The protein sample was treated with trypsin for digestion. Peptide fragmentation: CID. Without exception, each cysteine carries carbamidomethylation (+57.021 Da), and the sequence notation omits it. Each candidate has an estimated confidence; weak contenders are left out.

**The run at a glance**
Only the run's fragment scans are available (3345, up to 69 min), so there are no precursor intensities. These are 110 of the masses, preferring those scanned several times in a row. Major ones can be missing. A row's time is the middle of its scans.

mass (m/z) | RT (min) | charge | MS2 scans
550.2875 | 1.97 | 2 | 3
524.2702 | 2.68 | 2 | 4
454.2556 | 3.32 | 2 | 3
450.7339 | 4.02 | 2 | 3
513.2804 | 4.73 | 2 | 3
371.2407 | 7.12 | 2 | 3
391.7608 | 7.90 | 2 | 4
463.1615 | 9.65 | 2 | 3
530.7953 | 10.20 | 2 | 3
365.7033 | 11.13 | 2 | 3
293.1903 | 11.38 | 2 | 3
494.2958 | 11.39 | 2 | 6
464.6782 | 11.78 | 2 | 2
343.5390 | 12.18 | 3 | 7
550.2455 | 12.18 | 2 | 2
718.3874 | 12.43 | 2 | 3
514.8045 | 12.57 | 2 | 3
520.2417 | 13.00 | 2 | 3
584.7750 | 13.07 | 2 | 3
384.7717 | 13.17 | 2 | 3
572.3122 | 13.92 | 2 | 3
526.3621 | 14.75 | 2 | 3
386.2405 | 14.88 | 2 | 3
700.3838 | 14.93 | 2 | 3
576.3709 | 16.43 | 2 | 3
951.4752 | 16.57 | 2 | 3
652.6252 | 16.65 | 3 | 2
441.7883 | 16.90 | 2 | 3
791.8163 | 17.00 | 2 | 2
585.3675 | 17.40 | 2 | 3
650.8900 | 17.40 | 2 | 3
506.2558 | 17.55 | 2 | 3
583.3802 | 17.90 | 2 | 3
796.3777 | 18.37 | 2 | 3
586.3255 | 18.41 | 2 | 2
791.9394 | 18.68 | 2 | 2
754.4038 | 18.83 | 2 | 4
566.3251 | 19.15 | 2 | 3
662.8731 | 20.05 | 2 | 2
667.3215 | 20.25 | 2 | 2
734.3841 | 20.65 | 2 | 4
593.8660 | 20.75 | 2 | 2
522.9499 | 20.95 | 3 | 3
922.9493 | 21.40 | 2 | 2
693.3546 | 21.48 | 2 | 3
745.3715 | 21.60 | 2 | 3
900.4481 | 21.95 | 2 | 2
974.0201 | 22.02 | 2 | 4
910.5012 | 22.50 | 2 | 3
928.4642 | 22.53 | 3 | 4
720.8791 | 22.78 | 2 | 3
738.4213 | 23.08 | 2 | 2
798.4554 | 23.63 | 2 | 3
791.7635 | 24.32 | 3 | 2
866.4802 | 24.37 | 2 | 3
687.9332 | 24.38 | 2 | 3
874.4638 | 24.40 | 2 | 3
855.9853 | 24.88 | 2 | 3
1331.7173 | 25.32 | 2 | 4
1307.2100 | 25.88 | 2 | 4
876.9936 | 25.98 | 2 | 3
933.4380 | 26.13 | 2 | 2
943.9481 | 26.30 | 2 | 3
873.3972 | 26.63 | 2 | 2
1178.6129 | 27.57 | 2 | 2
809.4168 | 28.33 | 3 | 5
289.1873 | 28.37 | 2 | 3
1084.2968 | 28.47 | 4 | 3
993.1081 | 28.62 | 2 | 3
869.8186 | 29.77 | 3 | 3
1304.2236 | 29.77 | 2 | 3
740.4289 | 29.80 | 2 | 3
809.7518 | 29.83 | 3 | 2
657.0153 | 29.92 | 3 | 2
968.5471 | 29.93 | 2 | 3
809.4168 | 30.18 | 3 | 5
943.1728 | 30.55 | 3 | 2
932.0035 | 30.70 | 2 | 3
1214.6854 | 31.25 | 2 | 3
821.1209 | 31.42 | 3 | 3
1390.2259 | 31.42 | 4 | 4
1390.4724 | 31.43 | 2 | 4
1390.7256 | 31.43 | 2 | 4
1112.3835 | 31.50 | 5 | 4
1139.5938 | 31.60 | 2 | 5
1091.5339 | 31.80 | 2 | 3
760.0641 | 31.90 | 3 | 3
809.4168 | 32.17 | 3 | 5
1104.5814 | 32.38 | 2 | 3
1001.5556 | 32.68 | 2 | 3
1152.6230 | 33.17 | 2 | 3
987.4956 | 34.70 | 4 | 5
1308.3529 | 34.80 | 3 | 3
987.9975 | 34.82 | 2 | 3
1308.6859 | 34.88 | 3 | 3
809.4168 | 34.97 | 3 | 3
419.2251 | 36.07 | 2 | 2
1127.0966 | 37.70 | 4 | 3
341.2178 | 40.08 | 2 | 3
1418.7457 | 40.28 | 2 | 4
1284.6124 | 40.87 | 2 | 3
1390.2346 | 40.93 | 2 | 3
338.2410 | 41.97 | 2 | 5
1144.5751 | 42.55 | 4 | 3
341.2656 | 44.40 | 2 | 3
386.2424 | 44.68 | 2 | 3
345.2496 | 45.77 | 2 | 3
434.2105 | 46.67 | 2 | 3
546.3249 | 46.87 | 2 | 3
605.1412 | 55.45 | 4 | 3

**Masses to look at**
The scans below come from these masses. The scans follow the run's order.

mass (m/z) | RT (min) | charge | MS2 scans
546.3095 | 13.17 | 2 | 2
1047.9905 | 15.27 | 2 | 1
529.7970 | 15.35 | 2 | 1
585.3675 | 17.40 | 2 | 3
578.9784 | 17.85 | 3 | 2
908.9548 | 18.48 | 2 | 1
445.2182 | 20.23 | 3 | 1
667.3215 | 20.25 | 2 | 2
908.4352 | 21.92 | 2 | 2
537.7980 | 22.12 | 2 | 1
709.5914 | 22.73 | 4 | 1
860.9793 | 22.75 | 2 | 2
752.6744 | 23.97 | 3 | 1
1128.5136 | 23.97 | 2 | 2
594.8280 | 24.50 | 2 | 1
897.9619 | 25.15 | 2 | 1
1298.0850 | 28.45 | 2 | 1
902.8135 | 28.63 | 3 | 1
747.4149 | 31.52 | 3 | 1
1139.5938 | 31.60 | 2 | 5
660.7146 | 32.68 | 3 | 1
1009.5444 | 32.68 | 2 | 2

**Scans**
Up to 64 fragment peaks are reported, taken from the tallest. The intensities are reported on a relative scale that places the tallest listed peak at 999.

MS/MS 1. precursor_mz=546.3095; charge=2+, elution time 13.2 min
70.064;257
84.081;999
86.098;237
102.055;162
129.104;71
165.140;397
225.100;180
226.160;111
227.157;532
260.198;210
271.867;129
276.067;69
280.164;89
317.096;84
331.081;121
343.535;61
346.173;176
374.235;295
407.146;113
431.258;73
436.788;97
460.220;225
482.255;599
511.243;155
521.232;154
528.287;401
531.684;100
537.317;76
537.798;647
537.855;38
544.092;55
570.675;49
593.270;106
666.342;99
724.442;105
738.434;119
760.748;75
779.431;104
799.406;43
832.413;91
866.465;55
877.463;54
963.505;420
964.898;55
Call: KPSLYENIK
Assignment confidence: 0.99
Annotated peaks: immonium K-17 84.081, precursor-17^2+ 537.798, y8^2+ 482.255, y8 963.505, y3 374.235, immonium P 70.064, immonium L/I 86.098, y2 260.198, immonium E 102.055, y6 779.431, y5 666.342, b7 832.413, y7 866.465

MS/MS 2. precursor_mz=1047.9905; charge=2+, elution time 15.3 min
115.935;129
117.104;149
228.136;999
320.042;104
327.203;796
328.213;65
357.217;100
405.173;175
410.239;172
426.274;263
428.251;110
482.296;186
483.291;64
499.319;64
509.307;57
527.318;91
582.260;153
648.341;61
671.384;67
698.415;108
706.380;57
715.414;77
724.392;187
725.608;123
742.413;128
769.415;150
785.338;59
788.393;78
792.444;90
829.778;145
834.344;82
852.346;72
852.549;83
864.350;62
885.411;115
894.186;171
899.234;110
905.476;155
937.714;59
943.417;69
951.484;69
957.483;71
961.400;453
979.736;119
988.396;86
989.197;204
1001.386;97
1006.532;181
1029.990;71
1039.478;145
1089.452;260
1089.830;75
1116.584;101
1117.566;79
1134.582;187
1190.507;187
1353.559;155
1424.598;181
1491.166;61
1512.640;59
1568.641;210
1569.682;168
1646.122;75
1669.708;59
Call: unidentified

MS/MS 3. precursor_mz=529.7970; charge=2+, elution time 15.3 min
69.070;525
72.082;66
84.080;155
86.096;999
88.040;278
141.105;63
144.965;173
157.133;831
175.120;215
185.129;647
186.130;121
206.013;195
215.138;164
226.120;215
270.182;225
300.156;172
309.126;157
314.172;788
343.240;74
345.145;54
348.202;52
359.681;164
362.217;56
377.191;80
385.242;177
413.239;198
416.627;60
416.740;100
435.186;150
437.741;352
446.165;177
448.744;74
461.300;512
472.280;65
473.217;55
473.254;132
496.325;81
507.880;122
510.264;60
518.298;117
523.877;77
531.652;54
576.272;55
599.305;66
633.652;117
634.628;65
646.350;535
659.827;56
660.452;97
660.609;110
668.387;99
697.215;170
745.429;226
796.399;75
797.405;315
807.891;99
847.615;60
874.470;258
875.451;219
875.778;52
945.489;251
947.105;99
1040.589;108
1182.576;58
Call: IAEVADAKNK
Assignment confidence: 0.95
Annotated peaks: immonium L/I 86.096, a2 157.133, b3 314.172, b2 185.129, y6 646.350, y8^2+ 437.741, immonium D 88.040, y8 874.470, y9 945.489, y7 745.429, b4 413.239, internal AEV 300.156, immonium K-17 84.080, y9^2+ 473.254, b2 13C 186.130, immonium V 72.082, b6 599.305

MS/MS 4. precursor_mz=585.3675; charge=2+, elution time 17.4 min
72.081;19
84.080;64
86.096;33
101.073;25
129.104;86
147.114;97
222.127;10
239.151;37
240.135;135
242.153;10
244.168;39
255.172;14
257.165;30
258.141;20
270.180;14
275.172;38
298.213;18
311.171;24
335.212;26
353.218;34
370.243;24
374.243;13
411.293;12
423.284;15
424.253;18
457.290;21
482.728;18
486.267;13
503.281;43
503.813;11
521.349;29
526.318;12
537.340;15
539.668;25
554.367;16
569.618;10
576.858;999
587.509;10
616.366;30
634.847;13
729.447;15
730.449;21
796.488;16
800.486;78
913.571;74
Call: QKLALIEVQK
Assignment confidence: 0.99
Annotated peaks: precursor-17^2+ 576.858, b2-17 240.135, y1 147.114, y1-18 129.104, y7 800.486, y8 913.571, immonium K-17 84.080, y4 503.281, y2 275.172, b2-18 239.151, b3-17 353.218, immonium L/I 86.096, y5 616.366, b2 257.165, a1 101.073, b3 370.243, y8^2+ 457.290, y2-17 258.141, immonium V 72.081, internal LAL 298.213, b4-17 424.253, b7 796.488, b5 554.367, b5-17 537.340, y6 729.447, y3 374.243, internal LALI 411.293

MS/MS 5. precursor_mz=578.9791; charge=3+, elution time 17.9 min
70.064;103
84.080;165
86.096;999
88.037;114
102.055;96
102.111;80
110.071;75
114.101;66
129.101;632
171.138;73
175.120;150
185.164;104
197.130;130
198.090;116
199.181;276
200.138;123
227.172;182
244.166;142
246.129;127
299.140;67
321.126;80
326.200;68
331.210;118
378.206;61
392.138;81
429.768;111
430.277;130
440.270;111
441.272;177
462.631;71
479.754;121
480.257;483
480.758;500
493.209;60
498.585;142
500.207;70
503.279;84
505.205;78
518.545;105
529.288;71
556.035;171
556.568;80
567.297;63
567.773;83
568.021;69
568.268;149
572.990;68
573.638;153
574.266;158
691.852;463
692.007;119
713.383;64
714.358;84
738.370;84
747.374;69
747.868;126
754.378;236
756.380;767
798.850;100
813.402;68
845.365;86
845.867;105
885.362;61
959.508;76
Call: KVCLLSYASLCHKR
Assignment confidence: 0.90
Annotated peaks: immonium L/I 86.096, y12^2+ 754.378, immonium K-17 84.080, y1 175.120, y3 440.270, immonium H 110.071, y5 713.383

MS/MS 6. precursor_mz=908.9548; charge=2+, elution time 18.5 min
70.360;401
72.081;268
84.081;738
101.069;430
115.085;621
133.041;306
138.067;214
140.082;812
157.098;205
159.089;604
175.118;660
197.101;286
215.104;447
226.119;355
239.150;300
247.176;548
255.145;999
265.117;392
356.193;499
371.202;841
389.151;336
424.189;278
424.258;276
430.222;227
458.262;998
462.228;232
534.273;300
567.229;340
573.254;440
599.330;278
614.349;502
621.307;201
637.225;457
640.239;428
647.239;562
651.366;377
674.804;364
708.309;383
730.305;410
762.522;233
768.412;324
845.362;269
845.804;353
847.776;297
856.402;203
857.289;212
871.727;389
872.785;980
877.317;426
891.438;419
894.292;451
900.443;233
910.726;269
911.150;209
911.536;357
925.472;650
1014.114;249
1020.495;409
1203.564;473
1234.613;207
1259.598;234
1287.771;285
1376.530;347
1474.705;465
Call: VRSPQVEEYN[Deamidated]GVWPR
Assignment confidence: 0.35
Other candidates: VRSPQVEEYNGVWPR picked at isotope +1, probability 0.15
Annotated peaks for the leading candidate: y2-17 255.145, y1 175.118, b8 925.472, immonium W 159.089, y5 614.349, b10 1203.564, y12 1474.705, b2-17 239.150, immonium V 72.081, precursor-17^2+ 900.443

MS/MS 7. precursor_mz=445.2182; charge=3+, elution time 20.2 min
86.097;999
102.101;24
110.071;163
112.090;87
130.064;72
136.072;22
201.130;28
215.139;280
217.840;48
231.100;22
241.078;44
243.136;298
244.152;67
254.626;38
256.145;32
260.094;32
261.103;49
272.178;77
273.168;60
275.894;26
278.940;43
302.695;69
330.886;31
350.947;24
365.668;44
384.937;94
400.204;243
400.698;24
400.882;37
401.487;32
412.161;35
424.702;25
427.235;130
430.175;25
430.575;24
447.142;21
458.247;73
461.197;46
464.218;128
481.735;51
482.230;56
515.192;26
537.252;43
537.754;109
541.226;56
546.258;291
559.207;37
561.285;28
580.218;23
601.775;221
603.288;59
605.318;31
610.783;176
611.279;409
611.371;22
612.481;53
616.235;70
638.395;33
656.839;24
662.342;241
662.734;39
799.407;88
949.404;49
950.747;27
Call: LEEYHGFWPR
Assignment confidence: 0.99
Annotated peaks: immonium L/I 86.097, b2 243.136, y8^2+ 546.258, a2 215.139, y6^2+ 400.204, y5 662.342, y9-18^2+ 601.775, y9^2+ 610.783, immonium H 110.071, y6 799.407, y3 458.247, y7^2+ 481.735, y8-18^2+ 537.252, internal EYH-18 412.161, y4 605.318, internal EYH 430.175

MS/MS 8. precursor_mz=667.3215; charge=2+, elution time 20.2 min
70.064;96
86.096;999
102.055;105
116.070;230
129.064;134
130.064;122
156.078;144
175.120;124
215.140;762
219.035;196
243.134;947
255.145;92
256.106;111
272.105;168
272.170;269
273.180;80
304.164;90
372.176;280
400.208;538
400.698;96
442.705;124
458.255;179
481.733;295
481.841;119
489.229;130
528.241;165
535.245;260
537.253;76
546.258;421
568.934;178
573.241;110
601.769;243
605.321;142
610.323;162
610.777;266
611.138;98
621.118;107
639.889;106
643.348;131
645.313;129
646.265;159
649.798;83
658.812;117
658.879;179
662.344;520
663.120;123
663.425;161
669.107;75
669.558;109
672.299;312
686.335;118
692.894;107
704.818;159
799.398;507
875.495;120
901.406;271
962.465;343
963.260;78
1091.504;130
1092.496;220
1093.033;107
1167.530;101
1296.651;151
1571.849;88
Same neutral mass as scan 7, in a different charge state and at about the same time. Shared peaks include scan 7's y3, y4, y5, y6, y6^2+, y7^2+, y8^2+ and y9^2+.
Call: LEEYHGFWPR
Assignment confidence: 0.99
Annotated peaks: immonium L/I 86.096, b2 243.134, a2 215.140, y6^2+ 400.208, y5 662.344, y6 799.398, y8^2+ 546.258, y7 962.465, b5 672.299, y7^2+ 481.733, b3 372.176, y2 272.170, y9^2+ 610.777, b4 535.245, y9-18^2+ 601.769, y3 458.255, y4 605.321, y8 1091.504, y5-17 645.313, y1 175.120, precursor-17^2+ 658.812, immonium E 102.055, immonium P 70.064, y2-17 255.145, y8-18^2+ 537.253

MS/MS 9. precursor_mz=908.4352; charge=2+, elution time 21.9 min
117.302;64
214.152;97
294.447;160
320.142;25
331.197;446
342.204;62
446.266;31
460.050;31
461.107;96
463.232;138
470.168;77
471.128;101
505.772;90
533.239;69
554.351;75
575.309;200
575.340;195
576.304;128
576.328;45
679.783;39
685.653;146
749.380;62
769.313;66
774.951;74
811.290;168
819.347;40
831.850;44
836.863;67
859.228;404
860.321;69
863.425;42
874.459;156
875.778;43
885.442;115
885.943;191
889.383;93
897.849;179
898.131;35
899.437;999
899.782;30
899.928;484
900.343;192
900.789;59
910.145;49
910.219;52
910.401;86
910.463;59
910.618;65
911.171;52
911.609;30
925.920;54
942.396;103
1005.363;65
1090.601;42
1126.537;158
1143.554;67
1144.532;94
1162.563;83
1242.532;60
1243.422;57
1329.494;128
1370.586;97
Call: no reliable match

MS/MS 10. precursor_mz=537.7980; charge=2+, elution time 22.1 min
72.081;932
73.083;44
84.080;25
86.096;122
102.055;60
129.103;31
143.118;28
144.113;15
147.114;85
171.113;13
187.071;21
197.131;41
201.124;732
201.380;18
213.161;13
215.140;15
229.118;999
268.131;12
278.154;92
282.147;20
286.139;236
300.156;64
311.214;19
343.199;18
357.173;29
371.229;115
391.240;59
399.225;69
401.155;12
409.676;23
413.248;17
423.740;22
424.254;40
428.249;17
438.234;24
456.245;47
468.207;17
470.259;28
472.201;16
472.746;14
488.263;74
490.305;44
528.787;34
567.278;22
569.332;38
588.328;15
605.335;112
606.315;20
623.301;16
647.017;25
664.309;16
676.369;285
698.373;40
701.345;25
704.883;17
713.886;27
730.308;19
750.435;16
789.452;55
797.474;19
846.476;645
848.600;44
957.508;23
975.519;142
Call: VEGLADVIMK
Assignment confidence: 0.99
Annotated peaks: b2 229.118, immonium V 72.081, a2 201.124, y8 846.476, y6 676.369, b3 286.139, y9 975.519, immonium L/I 86.096, a4 371.229, y5 605.335, y2 278.154, y1 147.114, y9^2+ 488.263, b4 399.225, internal EGL 300.156, immonium E 102.055, y3 391.240, y7 789.452, y4 490.305, immonium V 13C 73.083, precursor-18^2+ 528.787, y1-18 129.103, b5 470.259, internal GL-28 143.118, immonium K-17 84.080, y9-18 957.508, y8^2+ 423.740, b6-18 567.278, internal EG 187.071, internal EGL-18 282.147, internal VI 213.161, internal GL 171.113, b3-18 268.131

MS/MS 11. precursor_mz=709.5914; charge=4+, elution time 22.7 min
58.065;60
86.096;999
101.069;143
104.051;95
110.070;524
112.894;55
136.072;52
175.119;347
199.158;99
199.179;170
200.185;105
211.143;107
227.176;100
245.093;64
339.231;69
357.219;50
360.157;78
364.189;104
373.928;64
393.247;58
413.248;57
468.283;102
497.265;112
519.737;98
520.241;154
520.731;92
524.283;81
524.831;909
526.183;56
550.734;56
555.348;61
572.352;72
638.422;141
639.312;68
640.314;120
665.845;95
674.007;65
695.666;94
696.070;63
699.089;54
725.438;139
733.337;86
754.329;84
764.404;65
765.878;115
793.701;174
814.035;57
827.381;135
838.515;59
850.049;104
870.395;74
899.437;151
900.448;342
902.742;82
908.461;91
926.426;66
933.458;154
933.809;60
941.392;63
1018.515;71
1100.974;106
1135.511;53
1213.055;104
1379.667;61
Call: IIETLQHIVLNNQQDFHDDVSYR with a calcium ion in place of two protons (+37.947 Da); the site is not settled
Assignment confidence: 0.40
Annotated peaks: immonium L/I 86.096, immonium H 110.070, y1 175.119, y19^3+ 793.701, a2 199.179, b15^2+ 899.437, immonium Q 101.069, y20^3+ 827.381, b2 227.176, y8^2+ 519.737, y6 754.329, y4 524.283, y21^3+ 870.395, y5 639.312

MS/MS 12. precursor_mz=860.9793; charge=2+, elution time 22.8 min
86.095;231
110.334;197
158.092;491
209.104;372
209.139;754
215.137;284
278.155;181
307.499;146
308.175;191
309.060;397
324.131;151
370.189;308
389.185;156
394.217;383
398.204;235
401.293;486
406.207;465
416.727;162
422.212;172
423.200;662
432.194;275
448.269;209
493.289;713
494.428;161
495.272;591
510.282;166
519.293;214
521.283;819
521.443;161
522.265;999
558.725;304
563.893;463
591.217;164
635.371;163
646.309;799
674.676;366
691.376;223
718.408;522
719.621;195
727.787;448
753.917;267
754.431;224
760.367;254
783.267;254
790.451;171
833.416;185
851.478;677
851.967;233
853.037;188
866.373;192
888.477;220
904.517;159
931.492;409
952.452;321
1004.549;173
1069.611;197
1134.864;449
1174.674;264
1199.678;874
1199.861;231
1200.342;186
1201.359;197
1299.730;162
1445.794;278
Call: VN[Deamidated]AHVPVNVVATIQMK
Assignment confidence: 0.95
Annotated peaks: b5 522.265, y11 1199.678, b4 423.200, y13^2+ 718.408, y3 406.207, b9 931.492, y14^2+ 753.917, precursor-18^2+ 851.967, immonium L/I 86.095, y6 691.376, y4 519.293, y2 278.155, y7 790.451, b8^2+ 416.727, y3-17 389.185, internal N[Deamidated]AH 324.131

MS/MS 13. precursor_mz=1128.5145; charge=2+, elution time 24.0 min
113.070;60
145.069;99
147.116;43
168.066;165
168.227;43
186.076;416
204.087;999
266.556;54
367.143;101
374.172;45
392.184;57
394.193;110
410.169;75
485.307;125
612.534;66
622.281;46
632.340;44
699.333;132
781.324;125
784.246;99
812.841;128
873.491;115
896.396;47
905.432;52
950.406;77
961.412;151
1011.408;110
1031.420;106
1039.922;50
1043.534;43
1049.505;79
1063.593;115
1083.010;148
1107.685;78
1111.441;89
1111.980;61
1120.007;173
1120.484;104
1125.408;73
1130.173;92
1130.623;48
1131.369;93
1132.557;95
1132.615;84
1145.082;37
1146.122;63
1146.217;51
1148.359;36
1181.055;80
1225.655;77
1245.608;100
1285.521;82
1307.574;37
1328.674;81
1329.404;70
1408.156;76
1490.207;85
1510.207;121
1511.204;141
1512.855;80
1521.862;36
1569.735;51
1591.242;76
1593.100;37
Call: no reliable match

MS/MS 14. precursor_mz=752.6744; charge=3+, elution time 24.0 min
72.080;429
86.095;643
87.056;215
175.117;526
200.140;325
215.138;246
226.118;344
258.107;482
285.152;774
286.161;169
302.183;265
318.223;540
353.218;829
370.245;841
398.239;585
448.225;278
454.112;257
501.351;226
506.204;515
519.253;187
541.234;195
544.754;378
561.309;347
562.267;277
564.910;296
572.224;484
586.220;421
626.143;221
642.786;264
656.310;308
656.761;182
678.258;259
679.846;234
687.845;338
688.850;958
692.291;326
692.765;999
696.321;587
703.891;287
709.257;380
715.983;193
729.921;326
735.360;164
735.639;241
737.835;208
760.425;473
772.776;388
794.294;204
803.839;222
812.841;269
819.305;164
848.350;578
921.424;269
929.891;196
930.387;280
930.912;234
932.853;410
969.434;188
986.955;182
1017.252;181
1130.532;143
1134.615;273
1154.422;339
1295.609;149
Call: IGNIYAPEDCPDLCVNIVR and a calcium ion in place of two protons (+37.947 Da), position not fixed by the fragments
Assignment confidence: 0.40
Annotated peaks: y3-17 370.245, b3 285.152, immonium L/I 86.095, b4 398.239, y14^2+ 848.350, y1 175.117, y6 760.425, immonium V 72.080, b5 561.309, b10-17 1154.422, y15^2+ 13C 930.387, y13^2+ 812.841, y13-18^2+ 803.839, immonium N 87.056, y15^2+ 929.891

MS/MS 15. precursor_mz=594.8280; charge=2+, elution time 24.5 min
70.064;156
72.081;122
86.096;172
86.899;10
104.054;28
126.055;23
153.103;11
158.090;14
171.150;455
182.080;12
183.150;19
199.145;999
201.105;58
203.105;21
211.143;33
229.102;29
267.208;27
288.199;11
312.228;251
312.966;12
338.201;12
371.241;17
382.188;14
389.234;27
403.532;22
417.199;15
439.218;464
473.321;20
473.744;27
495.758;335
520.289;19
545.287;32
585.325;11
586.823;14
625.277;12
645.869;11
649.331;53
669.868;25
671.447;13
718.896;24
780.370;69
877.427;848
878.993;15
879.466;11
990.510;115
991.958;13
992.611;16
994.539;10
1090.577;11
Call: VVLPMEMTIR
Assignment confidence: 0.99
Annotated peaks: b2 199.145, y7 877.427, y7^2+ 439.218, a2 171.150, y8^2+ 495.758, b3 312.228, immonium L/I 86.096, immonium P 70.064, immonium V 72.081, y8 990.510, y6 780.370, internal PM-28 201.105, y5 649.331, internal LP 211.143, y9^2+ 545.287, internal PM 229.102, immonium M 104.054, y4 520.289, internal LP-28 183.150, y3-18 371.241, y1-17 158.090, y2 288.199

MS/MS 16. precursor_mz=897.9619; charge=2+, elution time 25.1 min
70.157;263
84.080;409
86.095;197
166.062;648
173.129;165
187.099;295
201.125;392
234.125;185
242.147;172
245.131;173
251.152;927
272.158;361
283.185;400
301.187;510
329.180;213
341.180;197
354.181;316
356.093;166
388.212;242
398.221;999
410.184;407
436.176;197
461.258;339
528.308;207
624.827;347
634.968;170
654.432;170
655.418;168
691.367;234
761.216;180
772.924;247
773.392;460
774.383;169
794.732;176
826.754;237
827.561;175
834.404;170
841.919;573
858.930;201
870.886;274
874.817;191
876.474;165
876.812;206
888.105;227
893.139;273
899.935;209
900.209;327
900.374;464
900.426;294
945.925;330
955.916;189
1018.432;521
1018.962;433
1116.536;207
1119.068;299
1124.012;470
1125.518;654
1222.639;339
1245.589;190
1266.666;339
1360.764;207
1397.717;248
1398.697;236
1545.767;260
Call: unidentified

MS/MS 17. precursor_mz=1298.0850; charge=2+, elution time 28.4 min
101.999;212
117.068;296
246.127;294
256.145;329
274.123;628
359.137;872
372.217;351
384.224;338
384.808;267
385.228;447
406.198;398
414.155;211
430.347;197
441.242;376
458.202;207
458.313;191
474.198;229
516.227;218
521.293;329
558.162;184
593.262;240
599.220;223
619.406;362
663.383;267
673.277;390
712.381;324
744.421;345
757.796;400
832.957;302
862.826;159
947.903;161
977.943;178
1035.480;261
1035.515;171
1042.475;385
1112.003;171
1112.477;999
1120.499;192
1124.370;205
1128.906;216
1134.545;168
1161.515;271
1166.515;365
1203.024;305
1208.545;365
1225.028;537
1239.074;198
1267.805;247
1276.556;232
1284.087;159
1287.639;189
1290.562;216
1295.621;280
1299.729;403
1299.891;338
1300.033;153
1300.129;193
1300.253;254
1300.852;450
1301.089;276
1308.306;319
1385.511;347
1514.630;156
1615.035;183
Call: CIVPTCVGFPMETSFYYSSVTK with a sodium ion in place of a proton (+21.982 Da) (unlocalised)
Assignment confidence: 0.35
Annotated peaks: b2 274.123, y5 521.293, a2 246.127, y20^2+ 1161.515, y19^2+ 1112.003, b13 1514.630

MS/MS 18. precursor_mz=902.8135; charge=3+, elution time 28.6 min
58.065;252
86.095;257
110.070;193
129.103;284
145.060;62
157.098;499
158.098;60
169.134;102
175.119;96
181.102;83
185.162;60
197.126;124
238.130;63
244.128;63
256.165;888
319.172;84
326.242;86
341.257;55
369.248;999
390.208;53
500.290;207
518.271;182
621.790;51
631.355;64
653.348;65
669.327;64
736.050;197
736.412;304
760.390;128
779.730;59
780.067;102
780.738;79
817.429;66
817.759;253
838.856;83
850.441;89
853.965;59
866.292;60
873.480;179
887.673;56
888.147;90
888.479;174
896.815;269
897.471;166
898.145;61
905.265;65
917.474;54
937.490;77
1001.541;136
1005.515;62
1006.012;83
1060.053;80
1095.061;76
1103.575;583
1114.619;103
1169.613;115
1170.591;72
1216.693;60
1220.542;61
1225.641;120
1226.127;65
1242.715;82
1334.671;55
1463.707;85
Call: [Formyl]-IVLM[Oxidation]PVHTDADIDKIQLEIQAGSR
Assignment confidence: 0.80
Annotated peaks: y20^2+ 1103.575, precursor-18^3+ 896.815, immonium L/I 86.095, immonium H 110.070, y5 518.271, y8 873.480, y9 1001.541, y7 760.390, y10 1114.619, y1 175.119, a3 326.242, y3 319.172, y18^2+ 13C 1006.012, y11 1242.715, y6 631.355, y18^2+ 1005.515, b16^2+ 917.474, y4 390.208

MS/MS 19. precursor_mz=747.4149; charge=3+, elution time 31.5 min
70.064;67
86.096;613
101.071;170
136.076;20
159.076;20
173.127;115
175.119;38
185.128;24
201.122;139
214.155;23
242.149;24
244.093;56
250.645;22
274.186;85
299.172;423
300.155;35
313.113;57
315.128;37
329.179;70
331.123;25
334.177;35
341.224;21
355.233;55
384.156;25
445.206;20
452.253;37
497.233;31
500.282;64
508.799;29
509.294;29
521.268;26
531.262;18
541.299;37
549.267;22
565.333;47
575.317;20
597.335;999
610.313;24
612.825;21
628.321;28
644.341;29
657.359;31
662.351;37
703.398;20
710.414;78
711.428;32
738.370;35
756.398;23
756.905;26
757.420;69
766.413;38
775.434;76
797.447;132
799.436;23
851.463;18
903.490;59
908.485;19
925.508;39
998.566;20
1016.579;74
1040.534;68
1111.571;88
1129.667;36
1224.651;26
Call: TVQGYLIQILADQSLPPEVR
Assignment confidence: 0.99
Annotated peaks: y5 597.335, immonium L/I 86.096, y5^2+ 299.172, immonium Q 101.071, b2 201.122, y7 797.447, a2 173.127, y10 1111.571, y2 274.186, y6 710.414, b7 775.434, b9 1016.579, b3 329.179, b7-18 757.420, y9 1040.534, immonium P 70.064, y4 500.282, b8 903.490, internal DQS-18 313.113, internal DQ 244.093, internal LIQ 355.233, y8 925.508, y1 175.119, b6 662.351, internal ADQ 315.128, b10 1129.667, internal LAD 300.155, internal GYL 334.177, b6-18 644.341, a5 521.268, y11 1224.651, internal DQS 331.123, internal LA 185.128, internal IQ 242.149, internal IQ-28 214.155, b5 549.267, y4^2+ 250.645, y11^2+ 612.825, b9-18 998.566, immonium Y 136.076, y8-17 908.485, b5-18 531.262

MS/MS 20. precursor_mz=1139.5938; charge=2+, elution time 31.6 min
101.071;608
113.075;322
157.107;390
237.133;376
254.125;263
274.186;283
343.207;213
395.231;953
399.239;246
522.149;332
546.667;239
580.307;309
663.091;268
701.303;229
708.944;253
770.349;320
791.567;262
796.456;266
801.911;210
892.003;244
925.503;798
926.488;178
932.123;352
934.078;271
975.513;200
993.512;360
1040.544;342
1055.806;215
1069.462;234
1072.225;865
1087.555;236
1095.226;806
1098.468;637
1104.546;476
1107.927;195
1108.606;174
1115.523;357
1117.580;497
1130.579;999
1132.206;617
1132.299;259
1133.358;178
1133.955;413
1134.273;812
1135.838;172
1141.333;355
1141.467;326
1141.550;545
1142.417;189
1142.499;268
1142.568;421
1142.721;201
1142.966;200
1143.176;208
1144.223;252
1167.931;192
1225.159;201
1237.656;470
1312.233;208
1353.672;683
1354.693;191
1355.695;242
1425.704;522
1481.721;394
Call: unassigned

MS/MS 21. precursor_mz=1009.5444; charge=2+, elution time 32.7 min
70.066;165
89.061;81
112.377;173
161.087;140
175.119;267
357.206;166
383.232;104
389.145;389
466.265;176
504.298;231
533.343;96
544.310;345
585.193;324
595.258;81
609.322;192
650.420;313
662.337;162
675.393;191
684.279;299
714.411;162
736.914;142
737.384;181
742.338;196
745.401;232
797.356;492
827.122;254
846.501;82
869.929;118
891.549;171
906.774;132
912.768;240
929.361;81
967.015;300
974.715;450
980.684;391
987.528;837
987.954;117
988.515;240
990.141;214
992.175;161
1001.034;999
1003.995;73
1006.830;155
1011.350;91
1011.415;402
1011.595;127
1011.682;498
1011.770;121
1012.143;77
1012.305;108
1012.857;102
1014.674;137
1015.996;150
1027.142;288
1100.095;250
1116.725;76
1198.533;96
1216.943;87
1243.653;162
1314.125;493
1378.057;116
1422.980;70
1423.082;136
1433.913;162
Call: none found

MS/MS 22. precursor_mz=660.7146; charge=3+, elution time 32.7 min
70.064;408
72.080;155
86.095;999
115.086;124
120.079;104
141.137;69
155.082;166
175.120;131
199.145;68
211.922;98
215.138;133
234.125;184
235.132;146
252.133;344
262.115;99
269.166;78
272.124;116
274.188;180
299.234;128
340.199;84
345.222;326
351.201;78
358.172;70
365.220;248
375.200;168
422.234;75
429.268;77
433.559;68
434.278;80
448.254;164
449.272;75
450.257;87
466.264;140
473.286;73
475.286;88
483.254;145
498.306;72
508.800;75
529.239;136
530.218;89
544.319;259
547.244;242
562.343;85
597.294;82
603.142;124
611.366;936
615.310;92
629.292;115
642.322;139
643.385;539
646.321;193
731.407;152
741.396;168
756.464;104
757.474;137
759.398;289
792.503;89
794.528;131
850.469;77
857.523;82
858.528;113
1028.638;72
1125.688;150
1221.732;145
Call: NFLGDVIPPGITIVAQAVR
Assignment confidence: 0.99
Annotated peaks: immonium L/I 86.095, y12^2+ 611.366, y6 643.385, immonium P 70.064, internal PPG 252.133, y3 345.222, b7 759.398, y5 544.319, internal IPPG 365.220, b5 547.244, b6 646.321, a2 234.125, y2 274.188, b3 375.200, b7-18 741.396, internal PG 155.082, immonium V 72.080, a7 731.407, y12 1221.732, internal PPGIT 466.264, b5-18 529.239, internal IT 215.138, y1 175.120, internal GDV 272.124, b6-17 629.292, y7 756.464, immonium F 120.079, b2 262.115, b5-17 530.218, y8 857.523, y8^2+ 429.268, y4 473.286, b3-17 358.172

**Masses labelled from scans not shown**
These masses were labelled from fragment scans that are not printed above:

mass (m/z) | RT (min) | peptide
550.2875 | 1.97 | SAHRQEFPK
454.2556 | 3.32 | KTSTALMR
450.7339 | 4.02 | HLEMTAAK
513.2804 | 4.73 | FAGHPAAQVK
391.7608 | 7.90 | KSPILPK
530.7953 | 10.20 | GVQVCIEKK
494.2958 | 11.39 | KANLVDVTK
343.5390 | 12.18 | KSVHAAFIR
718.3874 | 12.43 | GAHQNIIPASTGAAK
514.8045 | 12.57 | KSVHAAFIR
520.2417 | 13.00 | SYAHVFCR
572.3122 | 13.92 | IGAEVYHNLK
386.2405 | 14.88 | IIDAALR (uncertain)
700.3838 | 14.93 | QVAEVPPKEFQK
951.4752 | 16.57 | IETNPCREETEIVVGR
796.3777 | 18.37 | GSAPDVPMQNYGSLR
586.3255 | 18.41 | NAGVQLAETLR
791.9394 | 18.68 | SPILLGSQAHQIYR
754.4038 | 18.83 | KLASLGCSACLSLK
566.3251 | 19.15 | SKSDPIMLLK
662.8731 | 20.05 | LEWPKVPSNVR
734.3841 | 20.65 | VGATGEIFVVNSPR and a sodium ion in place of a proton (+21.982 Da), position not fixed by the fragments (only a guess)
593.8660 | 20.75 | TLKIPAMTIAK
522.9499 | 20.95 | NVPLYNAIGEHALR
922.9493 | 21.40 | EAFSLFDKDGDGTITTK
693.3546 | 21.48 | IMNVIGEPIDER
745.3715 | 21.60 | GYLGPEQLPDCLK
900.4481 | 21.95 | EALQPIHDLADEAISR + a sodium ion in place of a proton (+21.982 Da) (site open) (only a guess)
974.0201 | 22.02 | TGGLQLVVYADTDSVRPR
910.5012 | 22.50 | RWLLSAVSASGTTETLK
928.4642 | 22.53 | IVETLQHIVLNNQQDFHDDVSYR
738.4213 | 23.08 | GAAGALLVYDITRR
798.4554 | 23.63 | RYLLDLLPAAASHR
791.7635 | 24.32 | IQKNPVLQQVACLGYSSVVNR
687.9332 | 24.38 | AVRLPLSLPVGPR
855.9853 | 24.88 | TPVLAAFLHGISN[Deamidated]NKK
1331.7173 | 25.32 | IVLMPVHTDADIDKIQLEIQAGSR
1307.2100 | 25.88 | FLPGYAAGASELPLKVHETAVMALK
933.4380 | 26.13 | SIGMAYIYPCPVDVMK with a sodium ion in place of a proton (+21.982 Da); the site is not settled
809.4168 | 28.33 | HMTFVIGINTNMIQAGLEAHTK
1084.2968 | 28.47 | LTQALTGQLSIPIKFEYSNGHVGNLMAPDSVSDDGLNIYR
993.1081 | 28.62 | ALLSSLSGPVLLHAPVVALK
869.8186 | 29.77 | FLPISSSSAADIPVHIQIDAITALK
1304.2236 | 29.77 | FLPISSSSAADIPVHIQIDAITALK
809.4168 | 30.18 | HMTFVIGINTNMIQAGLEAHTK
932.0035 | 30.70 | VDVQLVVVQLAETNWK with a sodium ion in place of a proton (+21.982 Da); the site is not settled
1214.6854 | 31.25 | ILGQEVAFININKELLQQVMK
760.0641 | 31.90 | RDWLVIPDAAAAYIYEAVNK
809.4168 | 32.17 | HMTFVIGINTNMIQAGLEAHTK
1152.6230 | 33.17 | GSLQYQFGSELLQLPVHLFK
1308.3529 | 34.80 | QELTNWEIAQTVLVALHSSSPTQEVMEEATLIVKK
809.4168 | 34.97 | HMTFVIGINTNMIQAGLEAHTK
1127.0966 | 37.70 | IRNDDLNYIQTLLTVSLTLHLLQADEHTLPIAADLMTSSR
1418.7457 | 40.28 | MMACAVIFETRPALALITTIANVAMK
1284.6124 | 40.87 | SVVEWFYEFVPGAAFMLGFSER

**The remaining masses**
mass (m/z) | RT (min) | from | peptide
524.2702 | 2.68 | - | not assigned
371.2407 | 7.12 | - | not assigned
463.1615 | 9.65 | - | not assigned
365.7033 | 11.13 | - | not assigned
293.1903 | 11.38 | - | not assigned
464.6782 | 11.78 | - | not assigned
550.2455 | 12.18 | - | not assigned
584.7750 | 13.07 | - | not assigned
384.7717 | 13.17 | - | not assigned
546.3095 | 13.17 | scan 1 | KPSLYENIK
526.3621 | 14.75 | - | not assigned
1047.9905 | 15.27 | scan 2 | not assigned
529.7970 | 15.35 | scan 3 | IAEVADAKNK
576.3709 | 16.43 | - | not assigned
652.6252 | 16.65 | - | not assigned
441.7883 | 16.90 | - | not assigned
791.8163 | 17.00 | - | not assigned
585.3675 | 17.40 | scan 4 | QKLALIEVQK
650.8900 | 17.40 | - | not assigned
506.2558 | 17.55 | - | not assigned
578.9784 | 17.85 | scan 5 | KVCLLSYASLCHKR
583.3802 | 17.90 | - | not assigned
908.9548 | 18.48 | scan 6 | VRSPQVEEYN[Deamidated]GVWPR (only a guess)
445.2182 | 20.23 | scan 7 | LEEYHGFWPR
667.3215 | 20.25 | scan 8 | LEEYHGFWPR
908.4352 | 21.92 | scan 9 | not assigned
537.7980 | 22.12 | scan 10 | VEGLADVIMK
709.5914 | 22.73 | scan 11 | IIETLQHIVLNNQQDFHDDVSYR, carrying a calcium ion in place of two protons (+37.947 Da) at an undetermined site (only a guess)
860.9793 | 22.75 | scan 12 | VN[Deamidated]AHVPVNVVATIQMK
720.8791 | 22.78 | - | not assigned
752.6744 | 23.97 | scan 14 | IGNIYAPEDCPDLCVNIVR plus a calcium ion in place of two protons (+37.947 Da), site not determined (only a guess)
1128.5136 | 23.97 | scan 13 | not assigned
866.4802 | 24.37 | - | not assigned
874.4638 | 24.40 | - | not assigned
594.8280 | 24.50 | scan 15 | VVLPMEMTIR
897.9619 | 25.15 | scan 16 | not assigned
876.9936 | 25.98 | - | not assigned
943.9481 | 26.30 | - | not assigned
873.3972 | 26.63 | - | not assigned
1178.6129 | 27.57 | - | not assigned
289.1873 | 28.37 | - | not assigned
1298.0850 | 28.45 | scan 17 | CIVPTCVGFPMETSFYYSSVTK + a sodium ion in place of a proton (+21.982 Da) (site open) (only a guess)
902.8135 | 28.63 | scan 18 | [Formyl]-IVLM[Oxidation]PVHTDADIDKIQLEIQAGSR (uncertain)
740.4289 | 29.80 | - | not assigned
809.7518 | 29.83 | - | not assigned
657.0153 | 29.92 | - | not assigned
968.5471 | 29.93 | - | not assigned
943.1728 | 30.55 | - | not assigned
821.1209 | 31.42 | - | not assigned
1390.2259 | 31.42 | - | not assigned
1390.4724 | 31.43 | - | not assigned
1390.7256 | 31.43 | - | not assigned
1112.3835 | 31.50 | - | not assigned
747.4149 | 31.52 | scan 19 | TVQGYLIQILADQSLPPEVR
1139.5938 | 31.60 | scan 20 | not assigned
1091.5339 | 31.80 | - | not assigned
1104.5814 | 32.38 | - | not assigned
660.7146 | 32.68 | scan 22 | NFLGDVIPPGITIVAQAVR
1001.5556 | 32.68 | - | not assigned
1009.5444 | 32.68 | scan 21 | not assigned
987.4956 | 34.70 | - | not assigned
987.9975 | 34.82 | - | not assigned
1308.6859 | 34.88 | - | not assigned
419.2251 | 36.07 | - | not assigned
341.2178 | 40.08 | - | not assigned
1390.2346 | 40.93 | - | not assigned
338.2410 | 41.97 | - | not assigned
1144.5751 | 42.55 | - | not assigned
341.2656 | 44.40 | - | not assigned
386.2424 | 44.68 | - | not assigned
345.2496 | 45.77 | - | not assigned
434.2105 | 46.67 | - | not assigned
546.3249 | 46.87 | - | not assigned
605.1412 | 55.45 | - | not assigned